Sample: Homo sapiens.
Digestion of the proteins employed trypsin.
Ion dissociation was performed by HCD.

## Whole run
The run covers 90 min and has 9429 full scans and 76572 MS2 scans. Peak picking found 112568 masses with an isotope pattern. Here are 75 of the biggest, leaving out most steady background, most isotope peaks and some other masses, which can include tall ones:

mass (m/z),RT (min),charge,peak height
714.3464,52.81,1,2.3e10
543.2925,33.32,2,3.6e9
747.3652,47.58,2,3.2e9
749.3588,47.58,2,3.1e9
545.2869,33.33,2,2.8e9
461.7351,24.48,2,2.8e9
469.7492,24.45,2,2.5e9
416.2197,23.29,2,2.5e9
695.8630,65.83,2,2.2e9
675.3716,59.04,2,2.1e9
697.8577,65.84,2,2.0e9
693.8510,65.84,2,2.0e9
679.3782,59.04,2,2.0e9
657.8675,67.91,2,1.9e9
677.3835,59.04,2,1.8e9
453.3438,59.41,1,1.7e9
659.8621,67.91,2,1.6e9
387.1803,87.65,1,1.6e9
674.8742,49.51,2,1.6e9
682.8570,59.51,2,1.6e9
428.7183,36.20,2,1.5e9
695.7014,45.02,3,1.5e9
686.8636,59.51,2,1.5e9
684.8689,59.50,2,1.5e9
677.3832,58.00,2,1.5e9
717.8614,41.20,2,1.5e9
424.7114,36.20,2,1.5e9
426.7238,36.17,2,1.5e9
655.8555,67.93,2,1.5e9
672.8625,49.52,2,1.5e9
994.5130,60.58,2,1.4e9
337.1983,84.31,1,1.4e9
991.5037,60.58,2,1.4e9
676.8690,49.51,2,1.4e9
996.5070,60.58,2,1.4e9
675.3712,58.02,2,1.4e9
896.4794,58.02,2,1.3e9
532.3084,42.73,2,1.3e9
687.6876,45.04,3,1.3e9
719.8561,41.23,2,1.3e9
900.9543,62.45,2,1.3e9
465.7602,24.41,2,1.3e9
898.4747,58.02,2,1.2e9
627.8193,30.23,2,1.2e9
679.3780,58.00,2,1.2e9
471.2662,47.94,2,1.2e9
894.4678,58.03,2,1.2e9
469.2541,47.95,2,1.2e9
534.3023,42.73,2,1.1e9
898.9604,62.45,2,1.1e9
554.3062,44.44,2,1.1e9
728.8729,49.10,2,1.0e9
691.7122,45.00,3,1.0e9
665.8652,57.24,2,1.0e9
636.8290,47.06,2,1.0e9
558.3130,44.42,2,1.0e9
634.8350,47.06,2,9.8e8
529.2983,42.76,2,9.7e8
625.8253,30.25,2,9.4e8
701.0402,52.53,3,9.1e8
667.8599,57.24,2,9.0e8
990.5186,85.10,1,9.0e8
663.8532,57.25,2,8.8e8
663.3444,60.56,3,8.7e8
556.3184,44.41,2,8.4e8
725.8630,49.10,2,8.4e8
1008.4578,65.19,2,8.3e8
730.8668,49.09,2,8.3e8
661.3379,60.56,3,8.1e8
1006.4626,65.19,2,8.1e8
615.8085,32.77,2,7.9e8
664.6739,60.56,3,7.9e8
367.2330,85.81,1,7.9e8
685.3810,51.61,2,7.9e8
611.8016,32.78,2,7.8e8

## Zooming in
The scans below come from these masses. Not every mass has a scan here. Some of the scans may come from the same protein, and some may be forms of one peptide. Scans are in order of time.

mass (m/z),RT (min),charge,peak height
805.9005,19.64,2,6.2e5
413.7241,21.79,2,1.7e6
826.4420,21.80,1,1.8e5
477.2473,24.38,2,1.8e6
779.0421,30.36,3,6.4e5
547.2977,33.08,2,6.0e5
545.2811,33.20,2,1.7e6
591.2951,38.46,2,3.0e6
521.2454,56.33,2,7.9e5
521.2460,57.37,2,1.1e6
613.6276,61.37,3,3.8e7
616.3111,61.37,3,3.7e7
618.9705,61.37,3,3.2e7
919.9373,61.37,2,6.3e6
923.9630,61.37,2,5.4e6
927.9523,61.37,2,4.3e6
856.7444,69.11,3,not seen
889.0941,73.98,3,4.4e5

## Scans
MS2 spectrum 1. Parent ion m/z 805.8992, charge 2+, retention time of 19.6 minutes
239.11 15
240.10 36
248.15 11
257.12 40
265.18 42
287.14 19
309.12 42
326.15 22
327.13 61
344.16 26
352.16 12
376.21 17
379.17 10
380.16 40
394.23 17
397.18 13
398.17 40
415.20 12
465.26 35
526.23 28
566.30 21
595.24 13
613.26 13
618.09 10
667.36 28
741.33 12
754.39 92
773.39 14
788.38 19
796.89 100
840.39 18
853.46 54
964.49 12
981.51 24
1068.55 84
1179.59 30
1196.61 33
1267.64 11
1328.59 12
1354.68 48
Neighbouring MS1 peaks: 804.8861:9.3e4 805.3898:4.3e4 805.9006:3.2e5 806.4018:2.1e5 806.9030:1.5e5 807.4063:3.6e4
ID: QQSAQSQVSTTAENK(+4.03), almost certain, 99%
From: RNA cytidine acetyltransferase (NAT10, Q9H0A0)
Peak assignments: y2 (265.18), y3 (394.23), y4 (465.26), y6 (667.36), y7 (754.39), y8 (853.46), y9 (981.51), y10 (1068.55), y11 (1196.61), y12 (1267.64), y13 (1354.68), b2 (257.12), b3 (344.16), b4 (415.20), y2-NH3 (248.15), y3-H2O (376.21), y9-NH3 (964.49), b2-H2O (239.11), b2-NH3 (240.10), b3-H2O (326.15), b3-NH3 (327.13), b4-H2O (397.18), b4-NH3 (398.17), b5-NH3 (526.23), b6-NH3 (613.26), b8-NH3 (840.39), parent-H2O^2+ (796.89), internal-QSA (287.14)

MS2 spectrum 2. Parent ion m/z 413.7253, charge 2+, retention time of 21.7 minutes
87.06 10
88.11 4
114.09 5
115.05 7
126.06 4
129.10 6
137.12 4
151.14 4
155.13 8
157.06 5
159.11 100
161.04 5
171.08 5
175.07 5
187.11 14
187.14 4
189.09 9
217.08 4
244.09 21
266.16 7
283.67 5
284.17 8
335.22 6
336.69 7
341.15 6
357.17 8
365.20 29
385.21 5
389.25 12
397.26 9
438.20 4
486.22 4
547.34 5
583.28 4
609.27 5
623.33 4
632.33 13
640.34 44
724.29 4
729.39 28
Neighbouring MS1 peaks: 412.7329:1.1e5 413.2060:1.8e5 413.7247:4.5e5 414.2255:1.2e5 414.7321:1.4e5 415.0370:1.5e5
ID: SVDQLEK(+8.01), highly likely, 95%
From: RNA cytidine acetyltransferase (NAT10, Q9H0A0)
Peak assignments: y1 (155.13), y2 (284.17), y3 (397.26), y5 (640.34), b2 (187.11), y1-H2O (137.12), y2-H2O (266.16), a2 (159.11), internal-DQ (244.09), internal-DQLE (486.22)

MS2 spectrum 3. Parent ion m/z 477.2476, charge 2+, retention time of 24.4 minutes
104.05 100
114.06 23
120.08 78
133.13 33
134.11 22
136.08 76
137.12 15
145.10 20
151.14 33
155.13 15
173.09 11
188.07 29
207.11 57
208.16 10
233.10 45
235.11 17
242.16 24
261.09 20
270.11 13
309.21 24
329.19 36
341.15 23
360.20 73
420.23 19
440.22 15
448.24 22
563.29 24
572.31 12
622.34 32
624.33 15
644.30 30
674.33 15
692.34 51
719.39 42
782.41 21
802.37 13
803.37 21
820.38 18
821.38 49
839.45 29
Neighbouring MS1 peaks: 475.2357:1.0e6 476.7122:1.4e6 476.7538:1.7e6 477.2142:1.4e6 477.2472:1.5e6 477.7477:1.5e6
ID: YAPGDAVEK(+4.03), about even, 45%
From: RNA cytidine acetyltransferase (NAT10, Q9H0A0), if the peptide is right
Peak assignments: y1 (151.14), y6 (622.34), y7 (719.39), y7^2+ (360.20), b2 (235.11), b8 (803.37), y1-H2O (133.13), y1-NH3 (134.11), a2 (207.11), internal-PGD (270.11), internal-APGD (341.15), internal-PGDAV (440.22), immonium Y (136.08)

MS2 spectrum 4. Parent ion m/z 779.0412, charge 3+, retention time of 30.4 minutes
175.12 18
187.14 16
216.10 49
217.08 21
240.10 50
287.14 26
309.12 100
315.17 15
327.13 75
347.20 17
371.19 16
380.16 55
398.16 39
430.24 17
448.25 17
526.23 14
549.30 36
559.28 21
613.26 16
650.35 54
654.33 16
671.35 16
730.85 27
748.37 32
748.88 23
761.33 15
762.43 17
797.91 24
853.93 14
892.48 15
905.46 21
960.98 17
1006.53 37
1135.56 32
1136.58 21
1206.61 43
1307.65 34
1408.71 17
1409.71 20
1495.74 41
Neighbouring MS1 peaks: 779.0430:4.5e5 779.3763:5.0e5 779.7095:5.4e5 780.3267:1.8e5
ID: (-17.03)-QQSAQSQVSTTAENK(+114.04)TTTTAR, almost certain, 99%
From: RNA cytidine acetyltransferase (NAT10, Q9H0A0)
Peak assignments: y1 (175.12), y3 (347.20), y4 (448.25), y5 (549.30), y6 (650.35), y7 (892.48), y8 (1006.53), y9 (1135.56), y10 (1206.61), y11 (1307.65), y11^2+ (654.33), y12 (1408.71), y13 (1495.74), y13^2+ (748.37), y14^2+ (797.91), y16^2+ (905.46), b2 (240.10), b3 (327.13), b4 (398.16), b5 (526.23), b6 (613.26), y4-H2O (430.24), y9-H2O^2+ (559.28), y17-NH3^2+ (960.98), b3-H2O (309.12), b4-H2O (380.16), internal-QS (216.10), internal-QSA (287.14), internal-SQV (315.17), y12 iso1 (1409.71)

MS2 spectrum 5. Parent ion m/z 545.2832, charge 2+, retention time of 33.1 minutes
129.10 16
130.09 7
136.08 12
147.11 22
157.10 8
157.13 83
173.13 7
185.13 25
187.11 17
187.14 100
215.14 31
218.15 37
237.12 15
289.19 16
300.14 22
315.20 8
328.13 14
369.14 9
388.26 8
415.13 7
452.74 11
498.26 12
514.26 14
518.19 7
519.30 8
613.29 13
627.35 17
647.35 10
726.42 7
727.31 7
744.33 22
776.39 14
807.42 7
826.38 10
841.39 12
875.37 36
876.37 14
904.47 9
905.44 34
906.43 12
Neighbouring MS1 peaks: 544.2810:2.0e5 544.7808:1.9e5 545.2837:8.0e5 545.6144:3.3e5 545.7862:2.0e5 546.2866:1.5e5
ID: AIEEQMVAAK, almost certain, 99%
From: RNA cytidine acetyltransferase (NAT10, Q9H0A0)
Peak assignments: y1 (147.11), y2 (218.15), y3 (289.19), y4 (388.26), y5 (519.30), y6 (647.35), y7 (776.39), y8 (905.44), b2 (185.13), y1-H2O (129.10), y1-NH3 (130.09), a2 (157.13), internal-EEQM (518.19)

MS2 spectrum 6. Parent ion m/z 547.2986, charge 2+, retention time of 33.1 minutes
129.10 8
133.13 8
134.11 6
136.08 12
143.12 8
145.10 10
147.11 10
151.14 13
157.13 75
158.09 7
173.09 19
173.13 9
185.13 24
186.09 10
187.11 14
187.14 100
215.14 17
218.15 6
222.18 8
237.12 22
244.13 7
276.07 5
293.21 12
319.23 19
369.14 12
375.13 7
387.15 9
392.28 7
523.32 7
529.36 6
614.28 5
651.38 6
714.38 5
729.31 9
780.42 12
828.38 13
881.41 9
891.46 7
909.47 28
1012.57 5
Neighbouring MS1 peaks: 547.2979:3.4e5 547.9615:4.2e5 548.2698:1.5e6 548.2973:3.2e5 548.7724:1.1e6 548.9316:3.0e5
Relative to scan 5, the neutral mass is about 4.03 Da heavier. The peaks in common include that scan's b2. Moved by the same mass: that scan's y1 to 151.14, y2 to 222.18, y3 to 293.21, y4 to 392.28, y5 to 523.32.
ID: AIEEQMVAAK(+4.03), almost certain, 99%
From: RNA cytidine acetyltransferase (NAT10, Q9H0A0)
Peak assignments: y1 (151.14), y2 (222.18), y3 (293.21), y4 (392.28), y5 (523.32), y6 (651.38), y7 (780.42), y8 (909.47), b2 (185.13), y1-H2O (133.13), y1-NH3 (134.11), y8-H2O (891.46), a2 (157.13), internal-EEQ-H2O (369.14), internal-EEQ (387.15)

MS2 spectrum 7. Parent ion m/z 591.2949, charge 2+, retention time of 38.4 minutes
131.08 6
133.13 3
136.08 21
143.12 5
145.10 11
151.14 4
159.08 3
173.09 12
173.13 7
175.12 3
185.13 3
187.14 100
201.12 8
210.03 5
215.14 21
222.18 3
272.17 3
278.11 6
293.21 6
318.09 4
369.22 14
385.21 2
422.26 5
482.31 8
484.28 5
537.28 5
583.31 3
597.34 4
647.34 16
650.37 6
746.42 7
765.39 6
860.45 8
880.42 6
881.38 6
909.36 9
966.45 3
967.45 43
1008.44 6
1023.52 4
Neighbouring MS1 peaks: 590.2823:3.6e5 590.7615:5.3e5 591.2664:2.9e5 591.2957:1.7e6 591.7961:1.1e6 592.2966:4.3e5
ID: TLSDDLDEAAK(+4.03), almost certain, 99%
From: RNA cytidine acetyltransferase (NAT10, Q9H0A0)
Peak assignments: y1 (151.14), y2 (222.18), y3 (293.21), y4 (422.26), y5 (537.28), y6 (650.37), y7 (765.39), y8 (880.42), y9 (967.45), b2 (215.14), y1-H2O (133.13), a2 (187.14), internal-LS-CO (173.13), internal-LS (201.12), internal-SDD (318.09)

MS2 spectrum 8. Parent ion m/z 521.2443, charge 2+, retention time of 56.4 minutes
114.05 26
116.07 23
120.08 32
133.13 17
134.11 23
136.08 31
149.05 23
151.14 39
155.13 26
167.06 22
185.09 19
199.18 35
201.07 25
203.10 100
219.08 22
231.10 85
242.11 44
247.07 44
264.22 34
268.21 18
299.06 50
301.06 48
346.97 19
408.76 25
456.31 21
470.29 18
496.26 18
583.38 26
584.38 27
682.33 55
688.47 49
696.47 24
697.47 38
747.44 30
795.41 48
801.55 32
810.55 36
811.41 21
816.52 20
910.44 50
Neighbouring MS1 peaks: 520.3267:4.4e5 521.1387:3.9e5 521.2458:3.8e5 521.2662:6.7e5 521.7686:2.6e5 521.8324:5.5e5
ID: MDLGEC[+125.0477]LK[+8.0142], highly likely, 90%
From: Putative RNA-binding protein Luc7-like 2 (LUC7L2, Q9Y383)
Peak assignments: y1 (155.13), y2 (268.21), y3 (496.26), y5 (682.33), y6 (795.41), y7 (910.44), b2 (247.07), a2 (219.08)

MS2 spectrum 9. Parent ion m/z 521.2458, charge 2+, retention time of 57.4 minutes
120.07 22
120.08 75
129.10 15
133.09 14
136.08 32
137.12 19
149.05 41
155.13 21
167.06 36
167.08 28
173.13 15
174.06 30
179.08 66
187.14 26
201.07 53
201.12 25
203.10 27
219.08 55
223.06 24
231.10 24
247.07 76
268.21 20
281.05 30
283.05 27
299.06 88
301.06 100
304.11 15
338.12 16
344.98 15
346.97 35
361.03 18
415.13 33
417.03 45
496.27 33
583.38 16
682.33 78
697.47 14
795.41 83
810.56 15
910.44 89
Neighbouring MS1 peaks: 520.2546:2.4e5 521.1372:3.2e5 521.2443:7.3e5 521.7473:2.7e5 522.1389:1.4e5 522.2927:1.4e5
Same precursor as scan 8. Recurring here: that scan's b2, y1, y2, y3, y5, y6 and y7.
ID: MDLGEC[+125.0477]LK[+8.0142], highly likely, 90%
From: Putative RNA-binding protein Luc7-like 2 (LUC7L2, Q9Y383)
Peak assignments: y1 (155.13), y2 (268.21), y3 (496.27), y5 (682.33), y6 (795.41), y7 (910.44), b2 (247.07), y1-H2O (137.12), a2 (219.08), internal-GEC[+125.0477] (415.13)

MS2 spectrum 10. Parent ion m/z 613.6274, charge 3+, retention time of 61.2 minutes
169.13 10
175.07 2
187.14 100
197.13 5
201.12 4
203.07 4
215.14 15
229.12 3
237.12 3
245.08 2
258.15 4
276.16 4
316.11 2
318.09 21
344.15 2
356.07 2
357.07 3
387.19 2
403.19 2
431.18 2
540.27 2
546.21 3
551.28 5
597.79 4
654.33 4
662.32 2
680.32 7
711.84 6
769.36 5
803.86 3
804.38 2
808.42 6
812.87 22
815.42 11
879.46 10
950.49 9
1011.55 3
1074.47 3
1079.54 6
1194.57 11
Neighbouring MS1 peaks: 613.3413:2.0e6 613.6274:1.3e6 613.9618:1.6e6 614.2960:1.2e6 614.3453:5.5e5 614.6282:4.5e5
Against scan 7, this peptide measures about 657.29 Da heavier. Shared peaks include scan 7's b2. Shifted by that mass: scan 7's y1 to 808.42 (y6 here), y2 to 879.46 (y7 here), y3 to 950.49 (y8 here), y4 to 1079.54 (y9 here), y5 to 1194.57 (y10 here).
ID: TLSDDLDEAAKEFQEK, almost certain, 99%
From: RNA cytidine acetyltransferase (NAT10, Q9H0A0)
Peak assignments: y2 (276.16), y4 (551.28), y5 (680.32), y6 (808.42), y7 (879.46), y8 (950.49), y9 (1079.54), y9^2+ (540.27), y10 (1194.57), y10^2+ (597.79), y11^2+ (654.33), y12^2+ (711.84), y13^2+ (769.36), y14^2+ (812.87), b2 (215.14), y2-H2O (258.15), y3-NH3 (387.19), y5-H2O (662.32), y14-H2O^2+ (803.86), b2-H2O (197.13), a2 (187.14), internal-SD-CO (175.07), internal-LS (201.12), internal-SD (203.07), internal-DL (229.12), internal-DE (245.08), internal-DEA (316.11), internal-SDD (318.09), internal-DDL (344.15), internal-LSDD (431.18)

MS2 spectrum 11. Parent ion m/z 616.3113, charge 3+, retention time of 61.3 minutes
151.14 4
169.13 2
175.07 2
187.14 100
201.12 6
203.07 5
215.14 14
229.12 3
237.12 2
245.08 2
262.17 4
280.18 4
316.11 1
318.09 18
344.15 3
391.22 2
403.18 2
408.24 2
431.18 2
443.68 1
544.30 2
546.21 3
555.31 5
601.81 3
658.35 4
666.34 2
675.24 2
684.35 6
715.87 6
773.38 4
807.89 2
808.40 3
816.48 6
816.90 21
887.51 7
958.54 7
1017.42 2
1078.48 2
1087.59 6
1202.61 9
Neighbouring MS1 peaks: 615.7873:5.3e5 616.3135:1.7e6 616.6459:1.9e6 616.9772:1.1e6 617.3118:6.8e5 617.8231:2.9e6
Relative to scan 10, this peptide measures about 8.05 Da heavier. Shared peaks include that scan's b2. Shifted by that mass, divided by the ion's charge: that scan's y7 to 887.51, y8 to 958.54, y9 to 1087.59, y9^2+ to 544.30, y10 to 1202.61.
ID: TLSDDLDEAAK(+4.03)EFQEK(+4.03), almost certain, 99%
From: RNA cytidine acetyltransferase (NAT10, Q9H0A0)
Peak assignments: y1 (151.14), y2 (280.18), y3 (408.24), y4 (555.31), y5 (684.35), y7 (887.51), y8 (958.54), y9 (1087.59), y9^2+ (544.30), y10 (1202.61), y10^2+ (601.81), y11^2+ (658.35), y12^2+ (715.87), y13^2+ (773.38), y14^2+ (816.90), b2 (215.14), y2-H2O (262.17), y3-NH3 (391.22), y5-H2O (666.34), y14-H2O^2+ (807.89), a2 (187.14), internal-SD-CO (175.07), internal-LS (201.12), internal-SD (203.07), internal-DL (229.12), internal-DE (245.08), internal-SDD (318.09), internal-DDL (344.15), internal-LSDD (431.18), y14-H2O^2+ iso1 (808.40)

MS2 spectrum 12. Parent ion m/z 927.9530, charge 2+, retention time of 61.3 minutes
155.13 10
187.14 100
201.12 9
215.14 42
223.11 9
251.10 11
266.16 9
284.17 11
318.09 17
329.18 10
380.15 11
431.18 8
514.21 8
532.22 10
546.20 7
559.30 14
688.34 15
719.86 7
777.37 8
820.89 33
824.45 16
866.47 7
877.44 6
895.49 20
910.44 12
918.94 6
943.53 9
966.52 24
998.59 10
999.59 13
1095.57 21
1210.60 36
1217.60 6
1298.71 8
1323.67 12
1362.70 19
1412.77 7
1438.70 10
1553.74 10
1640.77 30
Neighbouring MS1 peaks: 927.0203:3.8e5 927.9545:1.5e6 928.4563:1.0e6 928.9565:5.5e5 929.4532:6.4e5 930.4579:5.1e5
Relative to scan 10, the neutral mass is about 16.03 Da heavier. Shared peaks include scan 10's b2. Shifted by that mass: that scan's y6 to 824.45, y7 to 895.49, y8 to 966.52, y9 to 1095.57, y10 to 1210.60.
ID: TLSDDLDEAAK(+8.01)EFQEK(+8.01), almost certain, 99%
From: RNA cytidine acetyltransferase (NAT10, Q9H0A0)
Peak assignments: y1 (155.13), y2 (284.17), y4 (559.30), y5 (688.34), y6 (824.45), y7 (895.49), y8 (966.52), y9 (1095.57), y10 (1210.60), y11 (1323.67), y12 (1438.70), y12^2+ (719.86), y13 (1553.74), y13^2+ (777.37), y14 (1640.77), y14^2+ (820.89), y15^2+ (877.44), b2 (215.14), b5 (532.22), y2-H2O (266.16), b5-H2O (514.21), a2 (187.14), parent-H2O^2+ (918.94), internal-LS (201.12), internal-SDD (318.09), internal-LSDD (431.18)

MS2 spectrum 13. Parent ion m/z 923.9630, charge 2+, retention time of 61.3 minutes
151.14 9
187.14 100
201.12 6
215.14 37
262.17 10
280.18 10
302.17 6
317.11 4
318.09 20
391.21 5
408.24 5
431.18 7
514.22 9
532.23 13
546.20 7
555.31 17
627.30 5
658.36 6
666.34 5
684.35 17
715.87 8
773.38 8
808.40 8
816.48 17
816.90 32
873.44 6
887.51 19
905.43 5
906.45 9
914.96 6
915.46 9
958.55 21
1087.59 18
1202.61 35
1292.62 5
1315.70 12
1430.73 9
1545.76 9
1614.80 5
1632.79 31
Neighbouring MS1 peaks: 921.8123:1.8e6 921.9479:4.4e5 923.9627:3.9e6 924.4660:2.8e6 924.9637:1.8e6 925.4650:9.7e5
Same neutral mass as scan 11, at another charge and at about the same time. Recurring here: scan 11's y7, y8, y9, y10, y11^2+, y12^2+, y13^2+ and y14^2+.
ID: TLSDDLDEAAK(+4.03)EFQEK(+4.03), almost certain, 99%
From: RNA cytidine acetyltransferase (NAT10, Q9H0A0)
Peak assignments: y1 (151.14), y2 (280.18), y3 (408.24), y4 (555.31), y5 (684.35), y6 (816.48), y7 (887.51), y8 (958.55), y9 (1087.59), y10 (1202.61), y11 (1315.70), y11^2+ (658.36), y12 (1430.73), y12^2+ (715.87), y13 (1545.76), y13^2+ (773.38), y14 (1632.79), y14^2+ (816.90), y15^2+ (873.44), b2 (215.14), b3 (302.17), b5 (532.23), b12 (1292.62), y2-H2O (262.17), y3-NH3 (391.21), y5-H2O (666.34), b5-H2O (514.22), b6-H2O (627.30), a2 (187.14), parent-H2O^2+ (914.96), parent-NH3^2+ (915.46), internal-LS (201.12), internal-SDD (318.09), internal-LSDD (431.18)

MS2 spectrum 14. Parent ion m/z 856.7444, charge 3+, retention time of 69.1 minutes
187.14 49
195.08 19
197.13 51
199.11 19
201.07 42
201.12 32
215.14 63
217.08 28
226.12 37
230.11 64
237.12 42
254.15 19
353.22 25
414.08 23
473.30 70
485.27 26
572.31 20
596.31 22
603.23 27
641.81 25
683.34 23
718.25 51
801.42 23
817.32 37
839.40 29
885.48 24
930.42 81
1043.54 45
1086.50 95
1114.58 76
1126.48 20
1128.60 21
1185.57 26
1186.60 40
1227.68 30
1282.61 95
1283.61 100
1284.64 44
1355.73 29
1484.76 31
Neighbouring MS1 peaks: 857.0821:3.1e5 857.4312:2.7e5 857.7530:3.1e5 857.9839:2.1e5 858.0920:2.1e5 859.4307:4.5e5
ID: ELK[+114.0429]ESLQDTQPVGVLVDC[+125.0477]C[+125.0477]K, highly likely, 90%
From: RNA cytidine acetyltransferase (NAT10, Q9H0A0)
Peak assignments: y3 (603.23), y4 (718.25), y5 (817.32), y8 (1086.50), y9 (1185.57), y10 (1282.61), y10^2+ (641.81), b3 (485.27), b4-H2O (596.31), b5-H2O (683.34), a2 (215.14), internal-PVG (254.15), internal-PVGV (353.22), y10 iso1 (1283.61)

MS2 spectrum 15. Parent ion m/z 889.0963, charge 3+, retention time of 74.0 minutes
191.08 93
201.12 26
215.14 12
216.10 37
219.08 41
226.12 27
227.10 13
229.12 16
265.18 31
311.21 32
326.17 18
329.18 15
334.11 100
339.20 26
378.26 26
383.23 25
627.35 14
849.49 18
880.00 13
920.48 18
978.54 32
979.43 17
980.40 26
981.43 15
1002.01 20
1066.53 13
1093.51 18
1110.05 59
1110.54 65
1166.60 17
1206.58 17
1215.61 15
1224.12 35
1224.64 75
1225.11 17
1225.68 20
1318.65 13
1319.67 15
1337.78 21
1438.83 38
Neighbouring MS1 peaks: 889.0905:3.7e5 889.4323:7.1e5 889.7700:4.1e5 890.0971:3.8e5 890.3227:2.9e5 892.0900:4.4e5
ID: SMDLSEYIIR(+6.02)GDDEEWNEVLNK(+4.03), highly likely, 90%
From: RNA cytidine acetyltransferase (NAT10, Q9H0A0)
Peak assignments: y2 (265.18), y3 (378.26), y15^2+ (920.48), y16^2+ (1002.01), y17^2+ (1066.53), y18^2+ (1110.05), y19^2+ (1166.60), y20^2+ (1224.12), b2 (219.08), b3 (334.11), y20-NH3^2+ (1215.61), a2 (191.08), internal-LS (201.12), internal-DL (229.12)

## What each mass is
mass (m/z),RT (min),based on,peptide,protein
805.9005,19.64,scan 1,QQSAQSQVSTTAENK(+4.03),NAT10
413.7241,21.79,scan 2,SVDQLEK(+8.01),NAT10
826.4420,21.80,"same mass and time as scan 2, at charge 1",SVDQLEK(+8.01),NAT10
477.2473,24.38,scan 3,YAPGDAVEK(+4.03) (only a guess),"NAT10, if the peptide is right"
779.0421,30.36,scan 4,(-17.03)-QQSAQSQVSTTAENK(+114.04)TTTTAR,NAT10
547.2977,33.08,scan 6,AIEEQMVAAK(+4.03),NAT10
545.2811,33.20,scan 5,AIEEQMVAAK,NAT10
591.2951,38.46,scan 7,TLSDDLDEAAK(+4.03),NAT10
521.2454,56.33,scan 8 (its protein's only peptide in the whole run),MDLGEC[+125.0477]LK[+8.0142],LUC7L2 (rests on one peptide)
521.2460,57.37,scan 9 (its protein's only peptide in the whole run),MDLGEC[+125.0477]LK[+8.0142],LUC7L2 (rests on one peptide)
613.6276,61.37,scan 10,TLSDDLDEAAKEFQEK,NAT10
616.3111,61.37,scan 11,TLSDDLDEAAK(+4.03)EFQEK(+4.03),NAT10
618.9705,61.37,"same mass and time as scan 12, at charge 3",TLSDDLDEAAK(+8.01)EFQEK(+8.01),NAT10
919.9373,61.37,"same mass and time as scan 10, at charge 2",TLSDDLDEAAKEFQEK,NAT10
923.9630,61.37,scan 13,TLSDDLDEAAK(+4.03)EFQEK(+4.03),NAT10
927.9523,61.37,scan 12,TLSDDLDEAAK(+8.01)EFQEK(+8.01),NAT10
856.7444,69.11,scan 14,ELK[+114.0429]ESLQDTQPVGVLVDC[+125.0477]C[+125.0477]K,NAT10
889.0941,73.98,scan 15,SMDLSEYIIR(+6.02)GDDEEWNEVLNK(+4.03),NAT10

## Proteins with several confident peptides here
- Scans 1, 2, 4, 5, 6, 7, 10, 11, 12, 13, 14 and 15: 8 peptides of RNA cytidine acetyltransferase (NAT10, Q9H0A0). These scans cover residues 237-256, 433-453, 876-882, 913-922, 932-947 and 957-978 of its 1025 residues. Scan 3 may belong here too.